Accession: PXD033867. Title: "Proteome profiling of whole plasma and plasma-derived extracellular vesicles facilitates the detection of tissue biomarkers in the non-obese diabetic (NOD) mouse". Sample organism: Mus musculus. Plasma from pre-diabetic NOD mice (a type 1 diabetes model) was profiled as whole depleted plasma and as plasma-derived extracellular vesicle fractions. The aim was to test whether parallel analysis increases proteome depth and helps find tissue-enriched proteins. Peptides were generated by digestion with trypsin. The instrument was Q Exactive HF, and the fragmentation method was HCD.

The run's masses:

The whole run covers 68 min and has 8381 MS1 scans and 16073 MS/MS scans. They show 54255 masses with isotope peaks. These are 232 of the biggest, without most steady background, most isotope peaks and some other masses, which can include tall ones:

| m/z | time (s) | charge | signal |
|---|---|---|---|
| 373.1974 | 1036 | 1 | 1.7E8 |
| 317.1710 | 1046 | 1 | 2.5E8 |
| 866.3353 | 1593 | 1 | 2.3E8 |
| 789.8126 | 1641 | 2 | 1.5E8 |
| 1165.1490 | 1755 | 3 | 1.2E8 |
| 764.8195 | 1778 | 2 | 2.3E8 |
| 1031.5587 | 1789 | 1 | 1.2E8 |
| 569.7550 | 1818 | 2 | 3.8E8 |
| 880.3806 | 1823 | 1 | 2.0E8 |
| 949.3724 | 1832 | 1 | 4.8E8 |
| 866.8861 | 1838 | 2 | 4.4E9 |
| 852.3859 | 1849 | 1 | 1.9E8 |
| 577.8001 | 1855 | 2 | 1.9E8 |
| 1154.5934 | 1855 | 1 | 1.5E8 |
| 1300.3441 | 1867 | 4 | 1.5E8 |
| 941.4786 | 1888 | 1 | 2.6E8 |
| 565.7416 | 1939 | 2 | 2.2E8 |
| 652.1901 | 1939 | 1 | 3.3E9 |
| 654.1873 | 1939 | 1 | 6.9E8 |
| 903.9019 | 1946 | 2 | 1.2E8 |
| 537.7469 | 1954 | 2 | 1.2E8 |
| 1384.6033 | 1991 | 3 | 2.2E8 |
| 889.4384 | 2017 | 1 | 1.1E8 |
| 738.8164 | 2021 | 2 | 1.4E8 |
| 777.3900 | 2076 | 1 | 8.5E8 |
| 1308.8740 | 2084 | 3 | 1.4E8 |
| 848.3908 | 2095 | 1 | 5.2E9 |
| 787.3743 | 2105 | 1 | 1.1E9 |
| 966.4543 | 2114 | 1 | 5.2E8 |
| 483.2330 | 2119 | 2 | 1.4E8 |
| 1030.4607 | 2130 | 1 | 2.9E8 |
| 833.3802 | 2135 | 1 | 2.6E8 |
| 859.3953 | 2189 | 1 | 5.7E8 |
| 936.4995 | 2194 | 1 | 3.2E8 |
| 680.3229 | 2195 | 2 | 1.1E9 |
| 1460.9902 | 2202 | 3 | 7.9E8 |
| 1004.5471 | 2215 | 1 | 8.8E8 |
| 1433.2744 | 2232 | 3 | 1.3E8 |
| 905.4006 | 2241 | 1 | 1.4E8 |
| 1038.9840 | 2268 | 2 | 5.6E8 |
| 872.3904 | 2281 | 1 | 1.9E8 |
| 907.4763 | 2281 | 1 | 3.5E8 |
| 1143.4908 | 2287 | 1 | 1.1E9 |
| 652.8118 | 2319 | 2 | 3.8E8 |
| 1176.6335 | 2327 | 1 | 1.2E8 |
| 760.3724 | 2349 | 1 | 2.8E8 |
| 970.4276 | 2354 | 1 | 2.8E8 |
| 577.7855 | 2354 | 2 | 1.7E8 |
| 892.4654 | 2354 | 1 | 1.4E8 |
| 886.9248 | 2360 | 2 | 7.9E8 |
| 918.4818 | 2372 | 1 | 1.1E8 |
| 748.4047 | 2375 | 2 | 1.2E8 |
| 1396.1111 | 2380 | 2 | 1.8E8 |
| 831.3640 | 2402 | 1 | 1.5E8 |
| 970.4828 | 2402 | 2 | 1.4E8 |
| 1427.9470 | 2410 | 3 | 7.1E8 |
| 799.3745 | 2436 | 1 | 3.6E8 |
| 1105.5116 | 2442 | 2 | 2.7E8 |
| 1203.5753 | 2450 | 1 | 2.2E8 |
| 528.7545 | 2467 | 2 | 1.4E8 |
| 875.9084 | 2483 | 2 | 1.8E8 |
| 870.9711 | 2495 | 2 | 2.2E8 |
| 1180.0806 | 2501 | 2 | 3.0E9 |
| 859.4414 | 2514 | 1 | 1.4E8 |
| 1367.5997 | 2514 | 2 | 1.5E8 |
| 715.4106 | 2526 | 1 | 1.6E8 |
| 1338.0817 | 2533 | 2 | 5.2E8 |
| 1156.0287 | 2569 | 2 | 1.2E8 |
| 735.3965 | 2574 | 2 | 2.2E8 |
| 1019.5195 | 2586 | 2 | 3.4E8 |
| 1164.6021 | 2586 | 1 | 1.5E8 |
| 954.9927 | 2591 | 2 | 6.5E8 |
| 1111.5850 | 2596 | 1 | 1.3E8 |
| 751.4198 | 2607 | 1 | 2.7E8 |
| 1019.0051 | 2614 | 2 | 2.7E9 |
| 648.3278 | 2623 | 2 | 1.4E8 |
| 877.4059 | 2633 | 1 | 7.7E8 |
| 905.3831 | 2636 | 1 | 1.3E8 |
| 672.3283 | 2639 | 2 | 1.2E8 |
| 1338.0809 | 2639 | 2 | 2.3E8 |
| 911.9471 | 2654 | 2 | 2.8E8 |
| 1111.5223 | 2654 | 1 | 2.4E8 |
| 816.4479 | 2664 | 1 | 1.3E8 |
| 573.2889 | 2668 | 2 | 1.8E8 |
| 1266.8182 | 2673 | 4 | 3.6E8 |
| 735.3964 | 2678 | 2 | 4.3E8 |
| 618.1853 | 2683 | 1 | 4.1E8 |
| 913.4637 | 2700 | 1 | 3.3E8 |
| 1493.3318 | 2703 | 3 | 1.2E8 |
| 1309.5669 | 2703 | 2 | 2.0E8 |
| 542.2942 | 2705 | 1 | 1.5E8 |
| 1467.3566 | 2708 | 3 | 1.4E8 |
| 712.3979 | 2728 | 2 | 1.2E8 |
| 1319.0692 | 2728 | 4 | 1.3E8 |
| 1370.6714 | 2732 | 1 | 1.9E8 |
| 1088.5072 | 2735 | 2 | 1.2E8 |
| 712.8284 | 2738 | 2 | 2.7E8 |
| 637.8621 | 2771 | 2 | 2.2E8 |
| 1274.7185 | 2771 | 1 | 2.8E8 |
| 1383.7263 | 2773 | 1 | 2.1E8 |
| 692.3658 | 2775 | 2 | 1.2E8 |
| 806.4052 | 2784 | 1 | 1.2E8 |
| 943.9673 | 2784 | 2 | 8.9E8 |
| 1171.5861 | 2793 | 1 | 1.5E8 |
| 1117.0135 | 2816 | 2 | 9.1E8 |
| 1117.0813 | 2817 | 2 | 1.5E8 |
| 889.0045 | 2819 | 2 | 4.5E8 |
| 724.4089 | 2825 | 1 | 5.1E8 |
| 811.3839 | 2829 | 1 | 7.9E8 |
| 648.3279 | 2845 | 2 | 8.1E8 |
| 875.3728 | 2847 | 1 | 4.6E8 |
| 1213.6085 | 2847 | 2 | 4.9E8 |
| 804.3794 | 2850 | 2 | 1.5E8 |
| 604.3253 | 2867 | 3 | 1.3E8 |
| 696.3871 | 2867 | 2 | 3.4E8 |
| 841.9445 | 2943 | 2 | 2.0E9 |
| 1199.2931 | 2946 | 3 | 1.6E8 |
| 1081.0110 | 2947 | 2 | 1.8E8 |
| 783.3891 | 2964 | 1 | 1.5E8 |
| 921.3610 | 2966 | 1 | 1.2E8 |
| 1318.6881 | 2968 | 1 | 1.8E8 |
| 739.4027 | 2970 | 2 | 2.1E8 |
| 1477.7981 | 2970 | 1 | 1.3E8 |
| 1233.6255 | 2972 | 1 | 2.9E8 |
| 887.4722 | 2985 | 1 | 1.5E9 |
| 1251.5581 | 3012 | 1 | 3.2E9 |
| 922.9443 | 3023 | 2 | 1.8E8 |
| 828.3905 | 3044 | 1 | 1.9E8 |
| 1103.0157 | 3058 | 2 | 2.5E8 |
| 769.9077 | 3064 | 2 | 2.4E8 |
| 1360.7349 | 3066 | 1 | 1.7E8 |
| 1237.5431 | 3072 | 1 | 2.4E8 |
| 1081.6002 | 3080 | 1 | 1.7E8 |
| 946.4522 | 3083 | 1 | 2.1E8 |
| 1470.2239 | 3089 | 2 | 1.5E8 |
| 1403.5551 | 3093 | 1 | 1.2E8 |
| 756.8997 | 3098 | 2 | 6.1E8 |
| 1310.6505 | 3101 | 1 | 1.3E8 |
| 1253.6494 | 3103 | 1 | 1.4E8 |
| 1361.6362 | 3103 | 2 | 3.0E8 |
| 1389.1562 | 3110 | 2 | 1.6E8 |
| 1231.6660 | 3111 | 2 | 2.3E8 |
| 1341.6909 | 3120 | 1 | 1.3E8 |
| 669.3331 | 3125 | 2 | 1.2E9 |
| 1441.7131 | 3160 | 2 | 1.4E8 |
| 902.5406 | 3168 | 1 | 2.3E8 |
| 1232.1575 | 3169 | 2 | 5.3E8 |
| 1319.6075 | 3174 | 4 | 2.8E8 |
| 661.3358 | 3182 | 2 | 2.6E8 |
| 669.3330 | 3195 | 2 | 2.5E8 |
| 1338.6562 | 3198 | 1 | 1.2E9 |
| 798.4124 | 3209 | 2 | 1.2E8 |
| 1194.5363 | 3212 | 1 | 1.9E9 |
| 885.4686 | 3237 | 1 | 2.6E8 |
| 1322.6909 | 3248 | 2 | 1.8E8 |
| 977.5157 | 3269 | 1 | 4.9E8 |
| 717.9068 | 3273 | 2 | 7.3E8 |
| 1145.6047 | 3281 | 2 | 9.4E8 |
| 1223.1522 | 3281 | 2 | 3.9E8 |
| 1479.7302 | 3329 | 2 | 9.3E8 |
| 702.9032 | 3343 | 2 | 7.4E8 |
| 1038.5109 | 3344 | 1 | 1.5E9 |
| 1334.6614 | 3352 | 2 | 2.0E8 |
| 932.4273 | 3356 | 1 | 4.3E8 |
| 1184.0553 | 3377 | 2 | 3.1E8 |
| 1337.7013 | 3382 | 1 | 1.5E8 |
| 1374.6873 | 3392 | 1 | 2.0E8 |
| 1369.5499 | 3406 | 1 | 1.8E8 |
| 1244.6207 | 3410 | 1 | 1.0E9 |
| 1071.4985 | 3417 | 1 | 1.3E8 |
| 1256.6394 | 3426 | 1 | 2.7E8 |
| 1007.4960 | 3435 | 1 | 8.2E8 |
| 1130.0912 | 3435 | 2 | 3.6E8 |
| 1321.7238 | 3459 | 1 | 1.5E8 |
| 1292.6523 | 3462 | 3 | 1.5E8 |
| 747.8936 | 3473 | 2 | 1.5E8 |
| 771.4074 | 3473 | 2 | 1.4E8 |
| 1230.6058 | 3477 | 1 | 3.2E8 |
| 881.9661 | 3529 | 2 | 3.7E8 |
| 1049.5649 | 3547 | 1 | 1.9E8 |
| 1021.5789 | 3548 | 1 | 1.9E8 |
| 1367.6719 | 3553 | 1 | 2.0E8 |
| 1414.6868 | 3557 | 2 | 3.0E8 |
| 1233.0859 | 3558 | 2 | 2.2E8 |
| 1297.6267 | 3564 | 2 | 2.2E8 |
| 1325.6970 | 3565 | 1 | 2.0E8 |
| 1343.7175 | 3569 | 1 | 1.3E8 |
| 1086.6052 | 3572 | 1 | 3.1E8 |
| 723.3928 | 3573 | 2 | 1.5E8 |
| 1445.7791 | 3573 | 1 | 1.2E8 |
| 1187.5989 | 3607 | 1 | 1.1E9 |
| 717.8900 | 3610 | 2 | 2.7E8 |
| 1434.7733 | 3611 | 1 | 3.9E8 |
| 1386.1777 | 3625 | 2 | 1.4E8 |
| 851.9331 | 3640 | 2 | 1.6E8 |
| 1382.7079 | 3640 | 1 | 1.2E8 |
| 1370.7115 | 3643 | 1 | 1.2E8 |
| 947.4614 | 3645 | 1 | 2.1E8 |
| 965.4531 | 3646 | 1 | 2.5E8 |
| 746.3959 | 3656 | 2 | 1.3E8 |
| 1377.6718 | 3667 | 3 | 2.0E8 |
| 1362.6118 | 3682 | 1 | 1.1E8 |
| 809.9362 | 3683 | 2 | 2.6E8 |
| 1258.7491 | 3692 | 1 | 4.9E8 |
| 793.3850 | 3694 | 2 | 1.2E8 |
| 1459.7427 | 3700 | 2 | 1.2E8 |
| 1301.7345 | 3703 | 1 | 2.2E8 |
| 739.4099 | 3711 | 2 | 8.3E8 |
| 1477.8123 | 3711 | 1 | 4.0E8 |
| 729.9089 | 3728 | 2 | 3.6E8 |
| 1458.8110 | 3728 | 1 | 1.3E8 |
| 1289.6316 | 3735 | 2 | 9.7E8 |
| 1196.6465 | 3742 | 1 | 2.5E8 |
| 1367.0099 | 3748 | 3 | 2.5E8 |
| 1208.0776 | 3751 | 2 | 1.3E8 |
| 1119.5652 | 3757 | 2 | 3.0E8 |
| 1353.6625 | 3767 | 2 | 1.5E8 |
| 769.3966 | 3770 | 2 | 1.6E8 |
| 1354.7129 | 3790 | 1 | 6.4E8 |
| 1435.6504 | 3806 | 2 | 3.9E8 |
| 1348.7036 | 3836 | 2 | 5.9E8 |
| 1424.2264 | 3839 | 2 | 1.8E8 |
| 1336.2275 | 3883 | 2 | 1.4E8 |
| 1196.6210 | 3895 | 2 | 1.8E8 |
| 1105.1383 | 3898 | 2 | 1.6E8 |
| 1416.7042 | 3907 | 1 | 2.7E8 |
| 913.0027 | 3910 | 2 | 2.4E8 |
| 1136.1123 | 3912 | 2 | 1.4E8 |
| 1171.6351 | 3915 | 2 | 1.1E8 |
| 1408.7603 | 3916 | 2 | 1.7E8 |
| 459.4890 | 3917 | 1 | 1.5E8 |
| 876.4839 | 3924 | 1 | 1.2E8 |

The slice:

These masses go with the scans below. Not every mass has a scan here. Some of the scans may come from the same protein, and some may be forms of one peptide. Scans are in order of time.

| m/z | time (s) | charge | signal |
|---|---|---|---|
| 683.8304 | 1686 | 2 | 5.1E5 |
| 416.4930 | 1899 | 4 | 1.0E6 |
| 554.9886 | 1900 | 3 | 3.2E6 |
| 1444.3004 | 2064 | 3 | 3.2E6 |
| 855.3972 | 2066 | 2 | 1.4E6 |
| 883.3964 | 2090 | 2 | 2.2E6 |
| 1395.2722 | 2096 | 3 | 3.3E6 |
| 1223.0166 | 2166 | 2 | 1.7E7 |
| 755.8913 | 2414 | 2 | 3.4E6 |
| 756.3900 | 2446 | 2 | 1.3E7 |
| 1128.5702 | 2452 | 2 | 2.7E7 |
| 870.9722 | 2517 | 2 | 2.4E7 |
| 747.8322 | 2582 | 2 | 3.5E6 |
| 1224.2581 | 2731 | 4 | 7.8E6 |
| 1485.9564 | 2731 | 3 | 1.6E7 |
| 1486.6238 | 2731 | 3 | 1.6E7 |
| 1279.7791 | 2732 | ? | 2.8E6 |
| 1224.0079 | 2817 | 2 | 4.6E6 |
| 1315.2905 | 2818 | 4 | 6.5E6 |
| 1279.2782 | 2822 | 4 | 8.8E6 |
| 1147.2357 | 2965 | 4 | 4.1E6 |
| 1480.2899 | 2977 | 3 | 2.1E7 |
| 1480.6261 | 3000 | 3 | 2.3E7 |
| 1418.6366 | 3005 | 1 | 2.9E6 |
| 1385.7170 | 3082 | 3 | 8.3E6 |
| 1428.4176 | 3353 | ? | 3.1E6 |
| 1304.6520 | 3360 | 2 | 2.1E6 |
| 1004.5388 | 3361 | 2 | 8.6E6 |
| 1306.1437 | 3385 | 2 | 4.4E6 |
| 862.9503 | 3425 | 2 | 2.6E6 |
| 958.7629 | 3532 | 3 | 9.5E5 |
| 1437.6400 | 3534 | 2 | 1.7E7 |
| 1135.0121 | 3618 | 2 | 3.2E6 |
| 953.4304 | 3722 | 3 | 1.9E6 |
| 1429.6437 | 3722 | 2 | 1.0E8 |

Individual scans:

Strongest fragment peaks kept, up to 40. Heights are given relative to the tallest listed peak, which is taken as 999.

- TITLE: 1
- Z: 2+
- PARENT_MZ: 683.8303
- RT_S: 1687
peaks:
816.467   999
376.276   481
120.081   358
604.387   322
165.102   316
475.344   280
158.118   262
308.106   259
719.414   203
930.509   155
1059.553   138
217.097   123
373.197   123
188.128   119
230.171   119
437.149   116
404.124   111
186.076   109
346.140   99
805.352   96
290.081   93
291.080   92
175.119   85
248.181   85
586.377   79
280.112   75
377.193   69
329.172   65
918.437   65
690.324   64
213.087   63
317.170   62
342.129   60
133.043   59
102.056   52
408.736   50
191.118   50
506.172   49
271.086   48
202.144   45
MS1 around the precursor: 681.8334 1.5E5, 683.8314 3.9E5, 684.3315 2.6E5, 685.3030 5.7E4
Peak identities:
m/z 102.056: Imm-E
m/z 120.081: Imm-F
m/z 133.043: Imm-C(cam)
m/z 213.087: int(PD)
m/z 230.171: cleaved tag
m/z 280.112: a2
m/z 290.081: int(C[Carbamidomethyl]E)
m/z 308.106: b2
m/z 342.129: int(PDE)
m/z 376.276: y1
m/z 404.124: int(C[Carbamidomethyl]EN)
m/z 408.736: y5(2+)
m/z 437.149: b3
m/z 475.344: y2
m/z 586.377: y3-H2O
m/z 604.387: y3
m/z 719.414: y4
m/z 816.467: y5
m/z 930.509: y6
m/z 1059.553: y7
Peptide matches:
1. FC[Carbamidomethyl]ENPDEVK[TMT6plex] (confidence 99%)
Source protein: Coagulation factor V (F5, O88783)

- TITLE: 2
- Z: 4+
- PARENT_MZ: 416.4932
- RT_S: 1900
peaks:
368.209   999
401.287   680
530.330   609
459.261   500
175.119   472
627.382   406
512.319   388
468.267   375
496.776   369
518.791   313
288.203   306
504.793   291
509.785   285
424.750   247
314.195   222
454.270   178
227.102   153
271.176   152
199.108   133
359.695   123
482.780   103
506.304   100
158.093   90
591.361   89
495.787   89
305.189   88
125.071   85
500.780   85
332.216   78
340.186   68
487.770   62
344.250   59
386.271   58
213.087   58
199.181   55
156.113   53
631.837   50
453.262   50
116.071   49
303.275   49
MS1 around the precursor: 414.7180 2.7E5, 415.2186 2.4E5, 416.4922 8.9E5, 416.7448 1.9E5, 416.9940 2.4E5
Peak identities:
m/z 158.093: y1-NH3
m/z 175.119: y1
m/z 199.108: int(TP)
m/z 213.087: int(PD)
m/z 227.102: int(PE)
m/z 271.176: y2-NH3
m/z 288.203: y2
m/z 305.189: y5-H2O(2+)
m/z 314.195: y5(2+)
m/z 340.186: int(PEL)
m/z 359.695: b4-NH3(2+)
m/z 368.209: b4(2+)
m/z 386.271: b1
m/z 401.287: y3
m/z 424.750: b5(2+)
m/z 459.261: b10(3+)
m/z 468.267: b6(2+)
m/z 506.304: b2-NH3
m/z 509.785: b7-H2O(2+)
m/z 512.319: y4-H2O
m/z 518.791: b7(2+)
m/z 530.330: y4
m/z 627.382: y5
m/z 631.837: b9(2+)
Peptide matches:
1. [TMT6plex]-RHPDLSTPELLR (confidence 99%)
Source protein: Afamin (Afm, O89020)

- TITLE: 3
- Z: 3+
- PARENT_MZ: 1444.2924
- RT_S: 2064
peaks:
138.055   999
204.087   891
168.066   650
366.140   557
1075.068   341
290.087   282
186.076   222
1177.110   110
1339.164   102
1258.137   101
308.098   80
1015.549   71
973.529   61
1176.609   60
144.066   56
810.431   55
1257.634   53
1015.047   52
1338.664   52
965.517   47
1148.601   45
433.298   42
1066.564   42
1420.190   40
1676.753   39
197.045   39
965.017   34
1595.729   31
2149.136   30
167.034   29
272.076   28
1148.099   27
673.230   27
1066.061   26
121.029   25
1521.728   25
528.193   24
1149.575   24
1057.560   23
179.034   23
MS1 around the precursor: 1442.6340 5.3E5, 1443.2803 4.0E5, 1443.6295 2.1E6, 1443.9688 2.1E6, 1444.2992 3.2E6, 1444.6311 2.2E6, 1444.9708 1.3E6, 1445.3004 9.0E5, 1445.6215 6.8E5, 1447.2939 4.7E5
Peak identities: nothing assigned
Peptide matches: no confident match

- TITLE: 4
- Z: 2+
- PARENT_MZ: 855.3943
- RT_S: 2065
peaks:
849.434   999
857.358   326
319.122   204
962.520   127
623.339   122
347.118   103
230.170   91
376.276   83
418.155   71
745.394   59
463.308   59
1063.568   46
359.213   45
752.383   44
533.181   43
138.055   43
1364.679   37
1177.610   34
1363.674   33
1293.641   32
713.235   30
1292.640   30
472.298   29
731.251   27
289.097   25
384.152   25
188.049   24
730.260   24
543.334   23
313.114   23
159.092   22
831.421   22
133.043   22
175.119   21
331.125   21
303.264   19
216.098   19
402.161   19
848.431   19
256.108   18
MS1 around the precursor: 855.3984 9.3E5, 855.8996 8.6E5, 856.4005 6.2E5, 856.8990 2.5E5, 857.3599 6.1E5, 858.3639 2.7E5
Peak identities:
m/z 133.043: a1
m/z 159.092: Imm-W
m/z 216.098: int(NT)
m/z 230.170: cleaved tag
m/z 313.114: int(DNT-H2O)
m/z 319.122: a2
m/z 331.125: int(DNT)
m/z 347.118: b2
m/z 376.276: y1
m/z 402.161: int(ADNT)
m/z 418.155: b3
m/z 463.308: y2
m/z 533.181: b4
m/z 623.339: y3
m/z 730.260: b6-H2O
m/z 731.251: b6-NH3
m/z 752.383: y4
m/z 831.421: y5-H2O
m/z 849.434: y5
m/z 962.520: y6
m/z 1063.568: y7
m/z 1177.610: y8
m/z 1292.640: y9
m/z 1293.641: y9 M+1
m/z 1363.674: y10
m/z 1364.679: y10 M+1
Peptide matches:
1. C[Carbamidomethyl]WADNTLPEC[Carbamidomethyl]SK[TMT6plex] (confidence 99%)
Source protein: Afamin (Afm, O89020)

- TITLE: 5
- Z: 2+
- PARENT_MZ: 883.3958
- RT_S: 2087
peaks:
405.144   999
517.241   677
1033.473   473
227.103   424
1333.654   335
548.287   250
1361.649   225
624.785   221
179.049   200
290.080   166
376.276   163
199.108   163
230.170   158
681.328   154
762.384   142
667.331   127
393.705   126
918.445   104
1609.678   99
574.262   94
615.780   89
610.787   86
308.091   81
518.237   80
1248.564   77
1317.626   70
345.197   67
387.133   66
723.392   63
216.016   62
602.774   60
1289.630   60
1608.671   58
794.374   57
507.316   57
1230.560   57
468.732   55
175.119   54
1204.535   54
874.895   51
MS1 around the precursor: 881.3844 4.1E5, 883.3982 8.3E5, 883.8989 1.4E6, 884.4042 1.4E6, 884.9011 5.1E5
Peak identities:
m/z 179.049: y1
m/z 199.108: int(PE-CO)
m/z 227.103: int(PE)
m/z 230.170: cleaved tag
m/z 290.080: y2-H2O
m/z 308.091: y2
m/z 345.197: b1
m/z 387.133: y3-H2O
m/z 405.144: y3
m/z 517.241: b6(2+)
m/z 574.262: b7(2+)
m/z 615.780: b8-H2O(2+)
m/z 624.785: b8(2+)
m/z 681.328: b9(2+)
m/z 794.374: b11(2+)
m/z 918.445: b5
m/z 1033.473: b6
m/z 1230.560: b8-H2O
m/z 1248.564: b8
m/z 1333.654: a9
m/z 1361.649: b9
Peptide matches:
1. [TMT6plex]-DRC[Carbamidomethyl]WADNTLPEC[Carbamidomethyl] (confidence 99%)
Source protein: Afamin (Afm, O89020)

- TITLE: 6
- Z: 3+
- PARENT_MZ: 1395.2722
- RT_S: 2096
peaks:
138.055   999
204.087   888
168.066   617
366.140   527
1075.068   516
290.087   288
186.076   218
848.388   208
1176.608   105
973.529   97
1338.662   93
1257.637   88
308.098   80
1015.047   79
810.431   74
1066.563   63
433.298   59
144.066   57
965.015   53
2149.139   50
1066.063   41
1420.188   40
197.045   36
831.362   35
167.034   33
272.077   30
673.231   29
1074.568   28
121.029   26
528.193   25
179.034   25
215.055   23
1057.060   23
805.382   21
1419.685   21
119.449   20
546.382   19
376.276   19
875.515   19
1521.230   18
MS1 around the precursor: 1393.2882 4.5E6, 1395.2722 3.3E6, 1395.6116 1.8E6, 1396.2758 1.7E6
Peak identities:
m/z 138.055: oxonium HexNAc fragment
m/z 144.066: oxonium HexNAc fragment
m/z 168.066: oxonium HexNAc-2H2O
m/z 186.076: oxonium HexNAc-H2O
m/z 204.087: oxonium HexNAc
m/z 290.087: oxonium NeuGc-H2O
m/z 308.098: oxonium NeuGc
m/z 366.140: oxonium HexHexNAc
m/z 376.276: y1
m/z 433.298: y2
m/z 528.193: oxonium Hex2HexNAc
m/z 546.382: y3
m/z 810.431: b5
m/z 875.515: y6
m/z 973.529: Y0(2+)
m/z 1075.068: Y1(2+)
m/z 1176.608: Y2(2+)
m/z 1257.637: Y3(2+)
m/z 1338.662: Y4(2+)
m/z 1419.685: Y5(2+)
m/z 1420.188: Y5(2+) M+1
m/z 2149.139: Y1
Peptide matches:
1. [TMT6plex]-SQHLDN[Glycan:HexNAc4Hex5NeuGc2]FSNQIGK[TMT6plex] selected as M+1 (confidence 90%)
Source protein: Coagulation factor V (F5, O88783)

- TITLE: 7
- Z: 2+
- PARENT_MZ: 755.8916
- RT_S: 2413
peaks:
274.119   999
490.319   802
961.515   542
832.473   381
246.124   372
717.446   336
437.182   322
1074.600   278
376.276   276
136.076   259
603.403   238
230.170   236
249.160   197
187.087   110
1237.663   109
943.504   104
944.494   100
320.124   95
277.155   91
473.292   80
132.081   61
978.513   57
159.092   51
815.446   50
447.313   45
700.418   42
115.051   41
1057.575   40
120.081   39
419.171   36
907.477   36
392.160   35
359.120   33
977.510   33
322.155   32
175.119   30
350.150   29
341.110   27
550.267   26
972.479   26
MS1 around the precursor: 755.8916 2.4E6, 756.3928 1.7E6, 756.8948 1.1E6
Peak identities:
m/z 136.076: Imm-Y
m/z 159.092: Imm-W
m/z 230.170: cleaved tag
m/z 246.124: a2
m/z 249.160: int(YI-CO)
m/z 274.119: b2
m/z 277.155: int(YI)
m/z 322.155: int(WY-CO)
m/z 341.110: int(EDN-H2O)
m/z 350.150: int(WY)
m/z 359.120: int(EDN)
m/z 376.276: y1
m/z 419.171: b3-H2O
m/z 437.182: b3
m/z 473.292: y2-NH3
m/z 490.319: y2
m/z 550.267: b4
m/z 603.403: y3
m/z 700.418: y4-NH3
m/z 717.446: y4
m/z 815.446: y5-NH3
m/z 832.473: y5
m/z 943.504: y6-H2O
m/z 944.494: y6-NH3
m/z 961.515: y6
m/z 1057.575: y7-NH3
m/z 1074.600: y7
m/z 1237.663: y8
Peptide matches:
1. SWYIEDNINK[TMT6plex] (confidence 99%)
Source protein: Coagulation factor V (F5, O88783)

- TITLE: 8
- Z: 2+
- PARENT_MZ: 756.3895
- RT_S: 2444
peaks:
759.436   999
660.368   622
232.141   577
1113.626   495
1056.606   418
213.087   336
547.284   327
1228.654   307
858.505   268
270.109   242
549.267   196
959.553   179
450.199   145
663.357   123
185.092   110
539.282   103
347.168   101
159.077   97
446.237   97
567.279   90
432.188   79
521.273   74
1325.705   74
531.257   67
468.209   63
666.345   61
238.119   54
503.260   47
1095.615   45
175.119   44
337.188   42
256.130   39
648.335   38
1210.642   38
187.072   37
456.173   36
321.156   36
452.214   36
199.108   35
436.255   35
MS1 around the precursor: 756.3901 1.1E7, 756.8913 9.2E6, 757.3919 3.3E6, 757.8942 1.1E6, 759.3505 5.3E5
Peak identities:
m/z 159.077: a2
m/z 175.119: y1
m/z 185.092: int(PD-CO)
m/z 187.072: b2
m/z 199.108: int(PT)
m/z 213.087: int(PD)
m/z 232.141: y2
m/z 256.130: a3
m/z 270.109: int(PDG)
m/z 347.168: y3
m/z 446.237: y4
m/z 456.173: b5
m/z 468.209: int(PDGPT)
m/z 547.284: y5
m/z 567.279: int(PDGPTV)
m/z 660.368: y6
m/z 663.357: y13(2+)
m/z 759.436: y7
m/z 858.505: y8
m/z 959.553: y9
m/z 1056.606: y10
m/z 1095.615: y11-H2O
m/z 1113.626: y11
m/z 1210.642: y12-H2O
m/z 1228.654: y12
m/z 1325.705: y13
Peptide matches:
1. DAPDGPTVVLTVDGR (confidence 99%)
Source protein: Coagulation factor XII (F12, Q80YC5)

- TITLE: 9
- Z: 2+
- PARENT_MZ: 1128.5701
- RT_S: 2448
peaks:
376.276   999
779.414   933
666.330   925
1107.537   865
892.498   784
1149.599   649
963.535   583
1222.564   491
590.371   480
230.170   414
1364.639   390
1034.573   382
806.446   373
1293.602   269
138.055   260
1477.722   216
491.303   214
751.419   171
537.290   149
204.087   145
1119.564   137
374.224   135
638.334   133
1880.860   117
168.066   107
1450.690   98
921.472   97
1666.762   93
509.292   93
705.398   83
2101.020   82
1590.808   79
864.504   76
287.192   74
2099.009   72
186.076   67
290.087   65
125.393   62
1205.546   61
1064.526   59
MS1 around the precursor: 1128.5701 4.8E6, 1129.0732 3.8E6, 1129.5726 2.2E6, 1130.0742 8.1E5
Peak identities:
m/z 230.170: cleaved tag
m/z 287.192: b1
m/z 374.224: b2
m/z 376.276: y1
m/z 491.303: y2
m/z 509.292: a3
m/z 537.290: b3
m/z 590.371: y3
m/z 638.334: a4
m/z 666.330: b4
m/z 705.398: y4
m/z 751.419: a5
m/z 779.414: b5
m/z 806.446: y5
m/z 864.504: a6
m/z 892.498: b6
m/z 921.472: y6
m/z 963.535: b7
m/z 1034.573: b8
m/z 1107.537: y8
m/z 1119.564: precursor-H2O(2+)
m/z 1149.599: b9
m/z 1205.546: y9-NH3
m/z 1222.564: y9
m/z 1293.602: y10
m/z 1364.639: y11
m/z 1450.690: b12
m/z 1477.722: y12
m/z 1590.808: y13
m/z 1666.762: b14
m/z 1880.860: b16
Peptide matches:
1. [TMT6plex]-GSYEIIAAN[Deamidated]GEDTDVDK[TMT6plex] (confidence 99%)
Source protein: Coagulation factor V (F5, O88783)

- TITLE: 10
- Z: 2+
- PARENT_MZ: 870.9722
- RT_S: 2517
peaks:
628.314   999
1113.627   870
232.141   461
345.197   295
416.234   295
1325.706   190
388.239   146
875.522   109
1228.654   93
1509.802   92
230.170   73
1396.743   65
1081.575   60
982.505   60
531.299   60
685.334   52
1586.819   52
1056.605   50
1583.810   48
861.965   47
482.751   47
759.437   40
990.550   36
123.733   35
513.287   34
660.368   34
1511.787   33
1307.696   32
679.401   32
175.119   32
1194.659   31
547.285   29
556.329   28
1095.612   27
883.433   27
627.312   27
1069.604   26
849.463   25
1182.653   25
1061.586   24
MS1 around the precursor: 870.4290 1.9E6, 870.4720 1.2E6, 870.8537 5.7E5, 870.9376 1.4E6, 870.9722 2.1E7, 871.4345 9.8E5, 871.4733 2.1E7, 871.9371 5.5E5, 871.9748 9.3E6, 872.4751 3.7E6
Relative to scan 8, the neutral mass is about 229.17 Da heavier. Shared peaks include scan 8's y2, y5, y6, y7, y10, y11, y12 and y13. Moved by the same mass: scan 8's b2 to 416.234, b5 to 685.334.
Peak identities:
m/z 175.119: y1
m/z 230.170: cleaved tag
m/z 232.141: y2
m/z 345.197: b1
m/z 388.239: a2
m/z 416.234: b2
m/z 513.287: b3
m/z 547.285: y5
m/z 628.314: b4
m/z 660.368: y6
m/z 685.334: b5
m/z 759.437: y7
m/z 861.965: precursor-H2O(2+)
m/z 883.433: b7
m/z 982.505: b8
m/z 1056.605: y10
m/z 1081.575: b9
m/z 1095.612: y11-H2O
m/z 1113.627: y11
m/z 1194.659: b10
m/z 1228.654: y12
m/z 1307.696: y13-H2O
m/z 1325.706: y13
m/z 1396.743: y14
m/z 1509.802: b13
Peptide matches:
1. [TMT6plex]-DAPDGPTVVLTVDGR (confidence 99%)
Source protein: Coagulation factor XII (F12, Q80YC5)

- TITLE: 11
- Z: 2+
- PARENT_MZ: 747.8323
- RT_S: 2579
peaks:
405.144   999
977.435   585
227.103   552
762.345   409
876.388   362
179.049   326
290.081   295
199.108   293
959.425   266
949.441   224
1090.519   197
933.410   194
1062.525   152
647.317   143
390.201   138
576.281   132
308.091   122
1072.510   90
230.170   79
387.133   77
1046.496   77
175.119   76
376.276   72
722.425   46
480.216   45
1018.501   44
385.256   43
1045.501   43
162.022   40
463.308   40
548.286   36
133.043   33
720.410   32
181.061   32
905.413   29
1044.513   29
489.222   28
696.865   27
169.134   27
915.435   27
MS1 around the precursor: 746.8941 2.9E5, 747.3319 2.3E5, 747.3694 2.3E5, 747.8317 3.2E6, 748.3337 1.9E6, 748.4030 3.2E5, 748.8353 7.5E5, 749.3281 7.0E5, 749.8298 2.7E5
Relative to scan 5, this peptide measures about 271.13 Da lighter. Recurring here: scan 5's y1, y2 and y3. Shifted by that mass: scan 5's b5 to 647.317 (b3 here), b6 to 762.345 (b4 here), b8 to 977.435 (b6 here), b9 to 1090.519 (b7 here).
Peak identities:
m/z 133.043: Imm-C(cam)
m/z 179.049: y1
m/z 199.108: int(PE-CO)
m/z 227.103: int(PE)
m/z 230.170: cleaved tag
m/z 290.081: y2-H2O
m/z 308.091: y2
m/z 387.133: y3-H2O
m/z 390.201: b1
m/z 405.144: y3
m/z 548.286: a2
m/z 576.281: b2
m/z 647.317: b3
m/z 762.345: b4
m/z 876.388: b5
m/z 949.441: a6
m/z 959.425: b6-H2O
m/z 977.435: b6
m/z 1062.525: a7
m/z 1072.510: b7-H2O
m/z 1090.519: b7
Peptide matches:
1. [TMT6plex]-C[Carbamidomethyl]WADNTLPEC[Carbamidomethyl] (confidence 99%)
Source protein: Afamin (Afm, O89020)

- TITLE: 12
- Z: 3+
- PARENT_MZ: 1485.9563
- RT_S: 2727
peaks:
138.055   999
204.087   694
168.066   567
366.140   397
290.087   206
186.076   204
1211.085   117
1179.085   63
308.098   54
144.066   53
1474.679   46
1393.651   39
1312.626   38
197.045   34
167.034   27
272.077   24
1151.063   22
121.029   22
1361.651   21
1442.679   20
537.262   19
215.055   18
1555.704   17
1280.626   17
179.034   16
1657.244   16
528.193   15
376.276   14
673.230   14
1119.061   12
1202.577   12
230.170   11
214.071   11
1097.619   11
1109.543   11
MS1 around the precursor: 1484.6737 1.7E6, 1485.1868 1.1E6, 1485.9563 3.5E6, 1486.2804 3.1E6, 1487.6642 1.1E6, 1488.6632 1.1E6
Peak identities: nothing assigned
Peptide matches: not identified

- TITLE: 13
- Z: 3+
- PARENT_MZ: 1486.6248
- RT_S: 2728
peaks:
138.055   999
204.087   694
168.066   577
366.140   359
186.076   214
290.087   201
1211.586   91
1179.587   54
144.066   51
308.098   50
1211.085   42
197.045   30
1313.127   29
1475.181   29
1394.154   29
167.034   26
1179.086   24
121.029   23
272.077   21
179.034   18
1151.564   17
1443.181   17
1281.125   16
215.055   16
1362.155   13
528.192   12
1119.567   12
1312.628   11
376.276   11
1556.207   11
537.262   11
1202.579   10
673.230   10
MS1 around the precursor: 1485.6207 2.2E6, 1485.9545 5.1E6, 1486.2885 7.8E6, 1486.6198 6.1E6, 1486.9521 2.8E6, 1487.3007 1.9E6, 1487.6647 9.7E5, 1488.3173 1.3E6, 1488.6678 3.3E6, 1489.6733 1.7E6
Peak identities: nothing assigned
Peptide matches: no peptide assigned

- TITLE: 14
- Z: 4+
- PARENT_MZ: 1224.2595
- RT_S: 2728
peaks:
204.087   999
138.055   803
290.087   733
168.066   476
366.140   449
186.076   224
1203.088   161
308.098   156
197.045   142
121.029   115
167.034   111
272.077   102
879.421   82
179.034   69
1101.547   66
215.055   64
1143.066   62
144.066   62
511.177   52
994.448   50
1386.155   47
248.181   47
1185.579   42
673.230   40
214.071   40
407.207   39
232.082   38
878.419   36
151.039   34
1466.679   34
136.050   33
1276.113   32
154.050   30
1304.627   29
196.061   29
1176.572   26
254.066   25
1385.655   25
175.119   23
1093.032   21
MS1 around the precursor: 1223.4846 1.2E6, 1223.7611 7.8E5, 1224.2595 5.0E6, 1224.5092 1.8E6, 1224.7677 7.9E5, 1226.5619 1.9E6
Peak identities: nothing assigned
Peptide matches: none found

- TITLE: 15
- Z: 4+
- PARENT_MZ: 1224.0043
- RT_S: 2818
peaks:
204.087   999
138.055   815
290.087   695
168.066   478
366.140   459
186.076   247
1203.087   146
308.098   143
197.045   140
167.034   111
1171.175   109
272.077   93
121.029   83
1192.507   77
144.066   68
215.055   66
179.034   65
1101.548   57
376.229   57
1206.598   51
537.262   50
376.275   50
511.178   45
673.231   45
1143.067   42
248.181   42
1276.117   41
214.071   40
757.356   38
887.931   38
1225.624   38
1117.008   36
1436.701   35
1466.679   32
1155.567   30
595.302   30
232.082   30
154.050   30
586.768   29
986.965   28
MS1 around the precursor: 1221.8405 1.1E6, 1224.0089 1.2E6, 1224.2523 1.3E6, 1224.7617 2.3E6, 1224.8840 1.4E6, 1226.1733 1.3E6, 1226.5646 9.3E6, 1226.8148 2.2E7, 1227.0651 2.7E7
Peak identities: nothing assigned
Peptide matches: none found

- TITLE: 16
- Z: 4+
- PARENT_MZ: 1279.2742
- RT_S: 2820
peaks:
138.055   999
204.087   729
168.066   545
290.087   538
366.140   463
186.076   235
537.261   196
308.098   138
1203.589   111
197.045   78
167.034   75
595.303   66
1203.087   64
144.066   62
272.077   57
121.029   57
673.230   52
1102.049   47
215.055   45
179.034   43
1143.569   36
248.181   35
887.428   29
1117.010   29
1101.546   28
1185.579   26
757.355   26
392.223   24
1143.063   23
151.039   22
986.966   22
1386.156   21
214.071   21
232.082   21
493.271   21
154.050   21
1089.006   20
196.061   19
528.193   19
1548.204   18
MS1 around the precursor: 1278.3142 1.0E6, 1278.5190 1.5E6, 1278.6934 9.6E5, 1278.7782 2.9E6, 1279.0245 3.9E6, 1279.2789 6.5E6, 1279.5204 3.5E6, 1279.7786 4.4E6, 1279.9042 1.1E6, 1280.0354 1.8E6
Peak identities: nothing assigned
Peptide matches: unidentified

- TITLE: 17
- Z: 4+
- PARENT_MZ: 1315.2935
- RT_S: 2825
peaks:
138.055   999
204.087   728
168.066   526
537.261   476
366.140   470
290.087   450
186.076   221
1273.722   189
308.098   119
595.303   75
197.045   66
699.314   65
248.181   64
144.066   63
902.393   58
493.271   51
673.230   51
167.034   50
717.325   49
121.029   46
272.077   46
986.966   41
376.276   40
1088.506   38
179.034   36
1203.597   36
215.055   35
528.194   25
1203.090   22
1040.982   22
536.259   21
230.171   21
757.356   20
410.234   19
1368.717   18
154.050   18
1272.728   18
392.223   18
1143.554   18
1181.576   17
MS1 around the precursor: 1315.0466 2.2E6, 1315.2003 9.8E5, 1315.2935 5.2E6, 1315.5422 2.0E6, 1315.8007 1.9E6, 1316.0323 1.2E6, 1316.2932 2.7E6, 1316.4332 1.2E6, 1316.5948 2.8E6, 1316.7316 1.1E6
Peak identities: nothing assigned
Peptide matches: not identified

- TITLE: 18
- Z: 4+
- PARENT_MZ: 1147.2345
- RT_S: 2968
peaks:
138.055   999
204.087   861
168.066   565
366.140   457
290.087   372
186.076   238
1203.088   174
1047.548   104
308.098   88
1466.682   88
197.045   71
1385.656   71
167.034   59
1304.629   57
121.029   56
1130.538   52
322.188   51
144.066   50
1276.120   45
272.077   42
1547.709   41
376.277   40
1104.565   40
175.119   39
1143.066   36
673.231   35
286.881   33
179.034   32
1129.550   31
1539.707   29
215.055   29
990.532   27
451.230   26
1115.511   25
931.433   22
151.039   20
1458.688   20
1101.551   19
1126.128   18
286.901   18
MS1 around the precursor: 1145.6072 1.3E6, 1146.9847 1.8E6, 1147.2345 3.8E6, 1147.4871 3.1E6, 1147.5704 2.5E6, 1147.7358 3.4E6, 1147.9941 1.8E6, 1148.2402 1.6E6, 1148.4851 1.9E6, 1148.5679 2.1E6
Peak identities: nothing assigned
Peptide matches: unassigned

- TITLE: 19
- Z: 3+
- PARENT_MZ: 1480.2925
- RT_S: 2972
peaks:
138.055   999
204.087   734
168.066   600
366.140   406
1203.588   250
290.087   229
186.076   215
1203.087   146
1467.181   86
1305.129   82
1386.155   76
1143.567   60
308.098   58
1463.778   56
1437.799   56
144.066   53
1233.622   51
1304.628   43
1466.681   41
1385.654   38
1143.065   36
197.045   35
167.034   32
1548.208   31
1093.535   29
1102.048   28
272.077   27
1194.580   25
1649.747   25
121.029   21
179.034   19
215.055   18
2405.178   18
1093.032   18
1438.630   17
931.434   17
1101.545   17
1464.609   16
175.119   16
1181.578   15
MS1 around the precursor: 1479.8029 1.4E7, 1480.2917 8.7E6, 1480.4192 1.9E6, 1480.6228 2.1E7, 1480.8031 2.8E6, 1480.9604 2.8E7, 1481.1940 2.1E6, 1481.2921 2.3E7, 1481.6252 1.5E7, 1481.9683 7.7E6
Peak identities:
m/z 138.055: oxonium HexNAc fragment
m/z 144.066: oxonium HexNAc fragment
m/z 168.066: oxonium HexNAc-2H2O
m/z 175.119: y1
m/z 186.076: oxonium HexNAc-H2O
m/z 204.087: oxonium HexNAc
m/z 290.087: oxonium NeuGc-H2O
m/z 308.098: oxonium NeuGc
m/z 366.140: oxonium HexHexNAc
m/z 931.434: y7
m/z 1101.545: Y0(2+)
m/z 1102.048: Y0(2+) M+1
m/z 1181.578: y9
m/z 1203.087: Y1(2+)
m/z 1203.588: Y1(2+) M+1
m/z 1304.628: Y2(2+)
m/z 1305.129: Y2(2+) M+1
m/z 1385.654: Y3(2+)
m/z 1386.155: Y3(2+) M+1
m/z 1466.681: Y4(2+)
m/z 1467.181: Y4(2+) M+1
m/z 2405.178: Y1
Peptide matches:
1. [TMT6plex]-N[Glycan:HexNAc4Hex5NeuGc2]NSESFLHLYMYEVAR (confidence 90%)
Source protein: Afamin (Afm, O89020)

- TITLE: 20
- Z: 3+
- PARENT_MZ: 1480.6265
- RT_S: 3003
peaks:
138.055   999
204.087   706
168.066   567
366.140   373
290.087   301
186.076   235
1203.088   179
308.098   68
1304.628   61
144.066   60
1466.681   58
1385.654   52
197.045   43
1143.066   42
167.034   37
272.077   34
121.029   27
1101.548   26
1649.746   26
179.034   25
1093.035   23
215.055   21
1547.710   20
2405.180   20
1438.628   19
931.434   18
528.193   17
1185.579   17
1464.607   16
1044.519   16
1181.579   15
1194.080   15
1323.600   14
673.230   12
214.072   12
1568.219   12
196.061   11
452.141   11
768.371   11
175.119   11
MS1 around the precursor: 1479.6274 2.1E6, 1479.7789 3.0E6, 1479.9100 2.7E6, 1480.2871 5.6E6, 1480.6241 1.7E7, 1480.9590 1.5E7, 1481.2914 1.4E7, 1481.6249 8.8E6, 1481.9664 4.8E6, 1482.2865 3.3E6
Peak identities:
m/z 138.055: oxonium HexNAc fragment
m/z 144.066: oxonium HexNAc fragment
m/z 168.066: oxonium HexNAc-2H2O
m/z 175.119: y1
m/z 186.076: oxonium HexNAc-H2O
m/z 204.087: oxonium HexNAc
m/z 290.087: oxonium NeuGc-H2O
m/z 308.098: oxonium NeuGc
m/z 366.140: oxonium HexHexNAc
m/z 528.193: oxonium Hex2HexNAc
m/z 768.371: y6
m/z 931.434: y7
m/z 1044.519: y8
m/z 1101.548: Y0(2+)
m/z 1181.579: y9
m/z 1203.088: Y1(2+)
m/z 1304.628: Y2(2+)
m/z 1385.654: Y3(2+)
m/z 1466.681: Y4(2+)
m/z 1547.710: Y5(2+)
m/z 2405.180: Y1
Peptide matches:
1. [TMT6plex]-N[Glycan:HexNAc4Hex5NeuGc2]NSESFLHLYMYEVAR selected as M+1 (confidence 90%)
Source protein: Afamin (Afm, O89020)

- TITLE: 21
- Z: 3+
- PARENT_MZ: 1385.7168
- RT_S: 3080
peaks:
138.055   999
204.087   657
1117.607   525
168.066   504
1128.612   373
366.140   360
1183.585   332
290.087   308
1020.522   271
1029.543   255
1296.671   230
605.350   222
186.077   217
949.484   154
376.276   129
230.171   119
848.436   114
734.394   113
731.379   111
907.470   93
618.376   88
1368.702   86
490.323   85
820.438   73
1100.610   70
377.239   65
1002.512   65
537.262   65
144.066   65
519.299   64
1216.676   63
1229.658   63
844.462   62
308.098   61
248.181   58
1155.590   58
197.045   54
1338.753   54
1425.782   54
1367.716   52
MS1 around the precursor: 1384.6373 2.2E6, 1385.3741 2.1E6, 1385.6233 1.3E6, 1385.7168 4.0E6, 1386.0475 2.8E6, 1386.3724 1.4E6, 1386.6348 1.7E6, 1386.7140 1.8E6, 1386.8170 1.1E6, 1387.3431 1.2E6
Peak identities:
m/z 230.171: cleaved tag
m/z 376.276: y1
m/z 519.299: b3
m/z 618.376: y3
m/z 731.379: b5
m/z 820.438: y5
m/z 844.462: b6
m/z 907.470: y6
m/z 949.484: y16-NH3(2+)
m/z 1029.543: b8
m/z 1100.610: a9
m/z 1117.607: y8
m/z 1128.612: b9
m/z 1216.676: y9
m/z 1338.753: b11
m/z 1425.782: b12
Peptide matches:
1. [TMT6plex]-TTSPDLGQVPLSPDDNQMITSPDLGQVPLSSDNQK[TMT6plex] selected as M+2 (confidence 85%)
Source protein: Coagulation factor V (F5, O88783)

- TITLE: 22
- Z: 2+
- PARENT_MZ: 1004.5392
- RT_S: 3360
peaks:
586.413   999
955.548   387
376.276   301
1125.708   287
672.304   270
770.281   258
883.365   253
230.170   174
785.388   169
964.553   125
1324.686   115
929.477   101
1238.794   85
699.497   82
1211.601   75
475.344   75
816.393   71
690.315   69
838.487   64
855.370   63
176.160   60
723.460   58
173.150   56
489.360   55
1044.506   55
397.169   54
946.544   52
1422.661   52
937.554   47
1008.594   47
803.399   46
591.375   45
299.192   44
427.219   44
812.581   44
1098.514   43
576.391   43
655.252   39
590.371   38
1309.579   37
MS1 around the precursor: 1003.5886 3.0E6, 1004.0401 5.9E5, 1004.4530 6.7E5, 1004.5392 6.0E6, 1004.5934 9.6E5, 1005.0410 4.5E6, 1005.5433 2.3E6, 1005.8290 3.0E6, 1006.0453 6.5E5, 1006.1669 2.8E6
Peak identities:
m/z 230.170: cleaved tag
m/z 376.276: y1
m/z 397.169: b1
m/z 427.219: int(IPSE)
m/z 489.360: y2
m/z 586.413: y3
m/z 655.252: b3
m/z 672.304: b4-H3PO4
m/z 699.497: y4
m/z 770.281: b4
m/z 785.388: b5-H3PO4
m/z 812.581: y5
m/z 855.370: a5
m/z 883.365: b5
m/z 955.548: precursor-H3PO4(2+)
m/z 1098.514: b8-H3PO4
m/z 1125.708: y8
m/z 1211.601: b9-H3PO4
m/z 1238.794: y9
m/z 1309.579: b9
m/z 1324.686: b10-H3PO4
m/z 1422.661: b10
Peptide matches:
1. [TMT6plex]-S[Phospho]EEDIPSELIPLK[TMT6plex] (confidence 99%)
Source protein: Coagulation factor V (F5, O88783)

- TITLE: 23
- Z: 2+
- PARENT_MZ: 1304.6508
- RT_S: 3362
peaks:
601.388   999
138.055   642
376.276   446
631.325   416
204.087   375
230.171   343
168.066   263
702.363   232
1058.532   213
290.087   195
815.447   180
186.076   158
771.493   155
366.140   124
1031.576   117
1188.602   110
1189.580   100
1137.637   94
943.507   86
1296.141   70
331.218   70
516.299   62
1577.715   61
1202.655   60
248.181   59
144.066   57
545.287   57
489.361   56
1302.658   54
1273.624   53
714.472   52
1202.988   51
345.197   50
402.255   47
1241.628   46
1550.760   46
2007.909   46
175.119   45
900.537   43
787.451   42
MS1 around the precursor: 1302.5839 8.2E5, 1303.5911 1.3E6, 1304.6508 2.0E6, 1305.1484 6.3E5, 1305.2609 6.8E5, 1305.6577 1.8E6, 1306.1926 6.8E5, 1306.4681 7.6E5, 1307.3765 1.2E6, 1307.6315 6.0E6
Peak identities:
m/z 230.171: cleaved tag
m/z 331.218: b1
m/z 376.276: y1
m/z 402.255: b2
m/z 516.299: b3
m/z 601.388: y3
m/z 631.325: b4
m/z 702.363: b5
m/z 714.472: y4
m/z 771.493: y5
m/z 787.451: a6
m/z 815.447: b6
m/z 900.537: y6
m/z 943.507: b7
m/z 1031.576: y7
m/z 1058.532: b8
m/z 1189.580: b9
m/z 1296.141: precursor-NH3(2+)
m/z 1302.658: b10
m/z 1550.760: y11
m/z 1577.715: b12
m/z 2007.909: b16
Peptide matches:
1. [TMT6plex]-TANDAIQDMLC[Carbamidomethyl]DMEGLPQK[TMT6plex] (confidence 99%)
Source protein: Afamin (Afm, O89020)

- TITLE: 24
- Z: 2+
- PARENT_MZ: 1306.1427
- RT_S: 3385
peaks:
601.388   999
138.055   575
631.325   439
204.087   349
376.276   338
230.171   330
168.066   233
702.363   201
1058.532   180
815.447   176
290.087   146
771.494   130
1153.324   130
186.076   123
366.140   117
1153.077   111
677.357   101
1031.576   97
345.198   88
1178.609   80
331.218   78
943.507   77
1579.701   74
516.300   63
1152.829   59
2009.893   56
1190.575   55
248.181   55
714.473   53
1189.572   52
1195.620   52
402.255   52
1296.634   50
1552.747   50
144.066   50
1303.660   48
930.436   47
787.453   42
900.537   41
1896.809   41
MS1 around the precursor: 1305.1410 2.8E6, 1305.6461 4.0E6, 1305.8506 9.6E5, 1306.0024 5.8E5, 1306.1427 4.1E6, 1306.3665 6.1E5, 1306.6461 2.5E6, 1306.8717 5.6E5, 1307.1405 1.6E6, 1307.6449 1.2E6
Peak identities:
m/z 230.171: cleaved tag
m/z 331.218: b1
m/z 376.276: y1
m/z 402.255: b2
m/z 516.300: b3
m/z 601.388: y3
m/z 631.325: b4
m/z 702.363: b5
m/z 714.473: y4
m/z 771.494: y5
m/z 787.453: a6
m/z 815.447: b6
m/z 900.537: y6
m/z 943.507: b7
m/z 1031.576: y7
m/z 1058.532: b8
m/z 1189.572: b9
m/z 1190.575: b9 M+1
Peptide matches:
1. [TMT6plex]-TANDAIQDMLC[Carbamidomethyl]DMEGLPQK[TMT6plex] selected as M+3 (confidence 90%)
Source protein: Afamin (Afm, O89020)

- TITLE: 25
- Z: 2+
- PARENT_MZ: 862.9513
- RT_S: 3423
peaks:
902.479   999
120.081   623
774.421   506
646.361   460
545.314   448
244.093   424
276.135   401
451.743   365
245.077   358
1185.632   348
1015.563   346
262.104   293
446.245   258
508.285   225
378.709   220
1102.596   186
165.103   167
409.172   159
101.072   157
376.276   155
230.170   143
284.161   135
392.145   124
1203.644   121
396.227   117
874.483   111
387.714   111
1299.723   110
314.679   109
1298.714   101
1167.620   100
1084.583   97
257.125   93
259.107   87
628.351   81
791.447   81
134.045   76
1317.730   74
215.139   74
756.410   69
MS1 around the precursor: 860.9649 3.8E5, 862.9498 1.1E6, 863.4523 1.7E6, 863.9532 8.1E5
Peak identities:
m/z 101.072: Imm-Q
m/z 120.081: Imm-F
m/z 134.045: y1
m/z 215.139: int(TL)
m/z 230.170: cleaved tag
m/z 244.093: y2-H2O
m/z 245.077: y2-NH3
m/z 257.125: int(QQ)
m/z 262.104: y2
m/z 276.135: int(FQ)
m/z 392.145: y3-NH3
m/z 409.172: y3
m/z 446.245: b2
m/z 545.314: b3
m/z 628.351: b4-H2O
m/z 646.361: b4
m/z 756.410: b5-H2O
m/z 774.421: b5
m/z 874.483: a6
m/z 902.479: b6
m/z 1015.563: b7
m/z 1084.583: b8-H2O
m/z 1102.596: b8
m/z 1185.632: b9-H2O
m/z 1203.644: b9
m/z 1298.714: b10-H2O
m/z 1299.723: b10-H2O M+1
Peptide matches:
1. [TMT6plex]-TDVTQQLSTLFQD (confidence 99%)
Source protein: Apolipoprotein A-IV (Apoa4, P06728)

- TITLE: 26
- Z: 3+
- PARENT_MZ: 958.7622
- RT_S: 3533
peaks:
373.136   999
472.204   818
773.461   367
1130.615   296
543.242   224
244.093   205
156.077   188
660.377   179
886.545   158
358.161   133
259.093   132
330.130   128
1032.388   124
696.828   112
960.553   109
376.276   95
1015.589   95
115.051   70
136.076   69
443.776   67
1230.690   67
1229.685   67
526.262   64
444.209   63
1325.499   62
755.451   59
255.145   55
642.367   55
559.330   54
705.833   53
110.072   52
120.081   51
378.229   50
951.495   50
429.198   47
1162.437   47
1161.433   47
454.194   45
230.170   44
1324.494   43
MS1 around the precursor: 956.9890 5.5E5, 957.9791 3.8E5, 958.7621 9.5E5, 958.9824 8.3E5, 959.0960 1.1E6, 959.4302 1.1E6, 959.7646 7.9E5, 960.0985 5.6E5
Peak identities:
m/z 110.072: Imm-H
m/z 136.076: Imm-Y
m/z 156.077: y1
m/z 230.170: cleaved tag
m/z 255.145: y2
m/z 358.161: int(LED)
m/z 526.262: y5
m/z 559.330: b3
m/z 642.367: b4-H2O
m/z 660.377: b4
m/z 755.451: b5-H2O
m/z 773.461: b5
m/z 886.545: b6
m/z 1015.589: b7
m/z 1032.388: y9
m/z 1130.615: b8
m/z 1161.433: y10
m/z 1162.437: y10 M+1
m/z 1229.685: b9
m/z 1230.690: b9 M+1
m/z 1324.494: y11
m/z 1325.499: y11 M+1
Peptide matches:
1. [TMT6plex]-DLTTLLEDVSSM[Oxidation]YEGC[Carbamidomethyl]C[Carbamidomethyl]EGDVVH (confidence 99%)
Source protein: Afamin (Afm, O89020)

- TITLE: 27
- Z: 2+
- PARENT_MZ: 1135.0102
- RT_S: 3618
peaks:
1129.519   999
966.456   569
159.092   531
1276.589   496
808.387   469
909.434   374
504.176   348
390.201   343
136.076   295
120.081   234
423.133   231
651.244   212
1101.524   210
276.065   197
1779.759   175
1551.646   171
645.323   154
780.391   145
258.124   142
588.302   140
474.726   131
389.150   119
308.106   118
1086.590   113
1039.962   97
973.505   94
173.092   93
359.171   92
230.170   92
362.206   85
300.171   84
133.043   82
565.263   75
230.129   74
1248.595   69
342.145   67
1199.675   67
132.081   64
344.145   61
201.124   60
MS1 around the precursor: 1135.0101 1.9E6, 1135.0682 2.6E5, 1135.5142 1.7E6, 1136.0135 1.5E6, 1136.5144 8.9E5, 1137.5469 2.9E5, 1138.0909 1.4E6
Peak identities:
m/z 120.081: Imm-F
m/z 133.043: Imm-C(cam)
m/z 136.076: Imm-Y
m/z 159.092: Imm-W
m/z 173.092: y2-H2O
m/z 230.129: int(WA-CO)
m/z 230.170: cleaved tag
m/z 258.124: int(WA)
m/z 276.065: int(C[Carbamidomethyl]D)
m/z 300.171: int(LW)
m/z 308.106: int(FC[Carbamidomethyl])
m/z 344.145: int(DLD)
m/z 359.171: y3-H2O
m/z 362.206: a1
m/z 389.150: int(C[Carbamidomethyl]DL)
m/z 390.201: b1
m/z 423.133: int(FC[Carbamidomethyl]D)
m/z 504.176: int(C[Carbamidomethyl]DLD)
m/z 588.302: b3
m/z 645.323: b4
m/z 780.391: a5
m/z 808.387: b5
m/z 909.434: b6
m/z 966.456: b7
m/z 1101.524: a8
m/z 1129.519: b8
m/z 1248.595: a9
m/z 1276.589: b9
m/z 1551.646: b11
m/z 1779.759: b13
Peptide matches:
1. [TMT6plex]-C[Carbamidomethyl]PTGYTGYFC[Carbamidomethyl]DLDLWAT (confidence 99%)
Source protein: Coagulation factor XII (F12, Q80YC5)

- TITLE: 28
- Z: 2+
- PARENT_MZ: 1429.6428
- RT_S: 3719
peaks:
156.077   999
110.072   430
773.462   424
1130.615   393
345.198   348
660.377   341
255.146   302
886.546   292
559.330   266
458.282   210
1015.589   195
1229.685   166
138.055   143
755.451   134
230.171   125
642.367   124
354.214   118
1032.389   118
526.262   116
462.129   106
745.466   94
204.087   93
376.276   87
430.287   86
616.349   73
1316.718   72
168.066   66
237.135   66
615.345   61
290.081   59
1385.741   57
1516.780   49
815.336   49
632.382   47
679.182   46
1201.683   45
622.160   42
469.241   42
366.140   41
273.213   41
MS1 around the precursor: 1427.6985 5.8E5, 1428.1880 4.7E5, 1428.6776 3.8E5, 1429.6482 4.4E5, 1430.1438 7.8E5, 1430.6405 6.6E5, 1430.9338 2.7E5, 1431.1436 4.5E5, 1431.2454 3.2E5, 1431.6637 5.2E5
Against scan 26, this peptide measures about 15.99 Da lighter. Shared peaks include that scan's b6, b7, b8, b9, y1, y2, y5 and y9.
Peak identities:
m/z 110.072: Imm-H
m/z 156.077: y1
m/z 230.171: cleaved tag
m/z 237.135: y2-H2O
m/z 255.146: y2
m/z 290.081: int(C[Carbamidomethyl]E)
m/z 345.198: b1
m/z 354.214: y3
m/z 430.287: a2
m/z 458.282: b2
m/z 462.129: int(C[Carbamidomethyl]EGD)
m/z 469.241: y4
m/z 526.262: y5
m/z 559.330: b3
m/z 632.382: a4
m/z 642.367: b4-H2O
m/z 660.377: b4
m/z 745.466: a5
m/z 755.451: b5-H2O
m/z 773.462: b5
m/z 815.336: y7
m/z 886.546: b6
m/z 1015.589: b7
m/z 1032.389: y9
m/z 1130.615: b8
m/z 1201.683: a9
m/z 1229.685: b9
m/z 1316.718: b10
m/z 1385.741: b11-H2O
m/z 1516.780: b12-H2O
Peptide matches:
1. [TMT6plex]-DLTTLLEDVSSMYEGC[Carbamidomethyl]C[Carbamidomethyl]EGDVVH (confidence 99%)
Source protein: Afamin (Afm, O89020)

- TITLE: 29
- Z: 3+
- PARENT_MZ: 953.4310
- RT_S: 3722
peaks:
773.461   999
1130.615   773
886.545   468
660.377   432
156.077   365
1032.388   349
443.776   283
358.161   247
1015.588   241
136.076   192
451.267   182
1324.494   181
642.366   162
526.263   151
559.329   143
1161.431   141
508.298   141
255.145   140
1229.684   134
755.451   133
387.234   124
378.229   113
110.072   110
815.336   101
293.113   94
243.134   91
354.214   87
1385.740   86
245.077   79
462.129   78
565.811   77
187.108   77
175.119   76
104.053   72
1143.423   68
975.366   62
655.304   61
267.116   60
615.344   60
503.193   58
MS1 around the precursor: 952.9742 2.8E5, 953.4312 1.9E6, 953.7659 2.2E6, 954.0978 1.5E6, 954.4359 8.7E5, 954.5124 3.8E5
Same neutral mass as scan 28, in a different charge state and at about the same time. Recurring here: scan 28's b8, b9, y1, y2, y3, y5, y7 and y9.
Peak identities:
m/z 104.053: Imm-M
m/z 110.072: Imm-H
m/z 136.076: Imm-Y
m/z 156.077: y1
m/z 187.108: int(VS)
m/z 243.134: int(LE)
m/z 245.077: int(ED)
m/z 255.145: y2
m/z 293.113: int(YE)
m/z 354.214: y3
m/z 358.161: int(LED)
m/z 462.129: int(C[Carbamidomethyl]EGD)
m/z 526.263: y5
m/z 559.329: b3
m/z 642.366: b4-H2O
m/z 655.304: y6
m/z 660.377: b4
m/z 755.451: b5-H2O
m/z 773.461: b5
m/z 815.336: y7
m/z 886.545: b6
m/z 975.366: y8
m/z 1015.588: b7
m/z 1032.388: y9
m/z 1130.615: b8
m/z 1143.423: y10-H2O
m/z 1161.431: y10
m/z 1229.684: b9
m/z 1324.494: y11
m/z 1385.740: b11-H2O
Peptide matches:
1. [TMT6plex]-DLTTLLEDVSSMYEGC[Carbamidomethyl]C[Carbamidomethyl]EGDVVH (confidence 99%)
Source protein: Afamin (Afm, O89020)

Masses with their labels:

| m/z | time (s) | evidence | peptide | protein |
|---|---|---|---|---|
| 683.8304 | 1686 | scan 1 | FC[Carbamidomethyl]ENPDEVK[TMT6plex] | F5 |
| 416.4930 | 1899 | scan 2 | [TMT6plex]-RHPDLSTPELLR | Afm |
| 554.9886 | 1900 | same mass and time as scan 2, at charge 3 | [TMT6plex]-RHPDLSTPELLR | Afm |
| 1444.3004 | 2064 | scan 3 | unassigned | - |
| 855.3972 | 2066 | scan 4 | C[Carbamidomethyl]WADNTLPEC[Carbamidomethyl]SK[TMT6plex] | Afm |
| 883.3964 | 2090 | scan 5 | [TMT6plex]-DRC[Carbamidomethyl]WADNTLPEC[Carbamidomethyl] | Afm |
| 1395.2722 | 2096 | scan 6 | [TMT6plex]-SQHLDN[Glycan:HexNAc4Hex5NeuGc2]FSNQIGK[TMT6plex] selected as M+1 | F5 |
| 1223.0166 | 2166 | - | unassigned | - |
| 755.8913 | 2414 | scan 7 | SWYIEDNINK[TMT6plex] | F5 |
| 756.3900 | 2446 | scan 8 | DAPDGPTVVLTVDGR | F12 |
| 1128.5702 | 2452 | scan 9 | [TMT6plex]-GSYEIIAAN[Deamidated]GEDTDVDK[TMT6plex] | F5 |
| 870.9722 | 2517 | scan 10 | [TMT6plex]-DAPDGPTVVLTVDGR | F12 |
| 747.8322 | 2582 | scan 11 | [TMT6plex]-C[Carbamidomethyl]WADNTLPEC[Carbamidomethyl] | Afm |
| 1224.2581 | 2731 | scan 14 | unassigned | - |
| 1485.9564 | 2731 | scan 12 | unassigned | - |
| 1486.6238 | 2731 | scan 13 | unassigned | - |
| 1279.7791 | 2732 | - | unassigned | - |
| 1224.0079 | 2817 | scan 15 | unassigned | - |
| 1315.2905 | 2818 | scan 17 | unassigned | - |
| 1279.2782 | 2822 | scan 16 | unassigned | - |
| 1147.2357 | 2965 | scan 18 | unassigned | - |
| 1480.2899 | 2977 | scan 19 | [TMT6plex]-N[Glycan:HexNAc4Hex5NeuGc2]NSESFLHLYMYEVAR | Afm |
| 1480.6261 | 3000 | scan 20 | [TMT6plex]-N[Glycan:HexNAc4Hex5NeuGc2]NSESFLHLYMYEVAR selected as M+1 | Afm |
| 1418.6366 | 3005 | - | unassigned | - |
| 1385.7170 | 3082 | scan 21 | [TMT6plex]-TTSPDLGQVPLSPDDNQMITSPDLGQVPLSSDNQK[TMT6plex] selected as M+2 | F5 |
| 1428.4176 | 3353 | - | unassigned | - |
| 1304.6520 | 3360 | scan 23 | [TMT6plex]-TANDAIQDMLC[Carbamidomethyl]DMEGLPQK[TMT6plex] | Afm |
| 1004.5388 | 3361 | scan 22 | [TMT6plex]-S[Phospho]EEDIPSELIPLK[TMT6plex] | F5 |
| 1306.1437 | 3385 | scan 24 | [TMT6plex]-TANDAIQDMLC[Carbamidomethyl]DMEGLPQK[TMT6plex] selected as M+3 | Afm |
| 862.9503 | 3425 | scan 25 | [TMT6plex]-TDVTQQLSTLFQD | Apoa4 |
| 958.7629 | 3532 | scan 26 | [TMT6plex]-DLTTLLEDVSSM[Oxidation]YEGC[Carbamidomethyl]C[Carbamidomethyl]EGDVVH | Afm |
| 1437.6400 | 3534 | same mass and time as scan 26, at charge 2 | [TMT6plex]-DLTTLLEDVSSM[Oxidation]YEGC[Carbamidomethyl]C[Carbamidomethyl]EGDVVH | Afm |
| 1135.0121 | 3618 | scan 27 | [TMT6plex]-C[Carbamidomethyl]PTGYTGYFC[Carbamidomethyl]DLDLWAT | F12 |
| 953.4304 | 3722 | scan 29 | [TMT6plex]-DLTTLLEDVSSMYEGC[Carbamidomethyl]C[Carbamidomethyl]EGDVVH | Afm |
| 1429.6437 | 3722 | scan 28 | [TMT6plex]-DLTTLLEDVSSMYEGC[Carbamidomethyl]C[Carbamidomethyl]EGDVVH | Afm |

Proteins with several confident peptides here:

- Scans 1, 6, 7, 9, 21 and 22: 6 peptides of Coagulation factor V (F5, O88783). These scans cover residues 376-388, 554-572, 903-915, 934-950 and 1265-1299 of its 2183 residues.
- Scans 2, 4, 5, 11, 19, 20, 23, 24, 26, 28 and 29: 7 peptides of Afamin (Afm, O89020). These scans cover residues 75-107, 153-168, 254-276 and 361-372 of its 608 residues.
- Scans 8, 10 and 27: 2 peptides of Coagulation factor XII (F12, Q80YC5). These scans cover residues 31-45 and 200-216 of its 597 residues.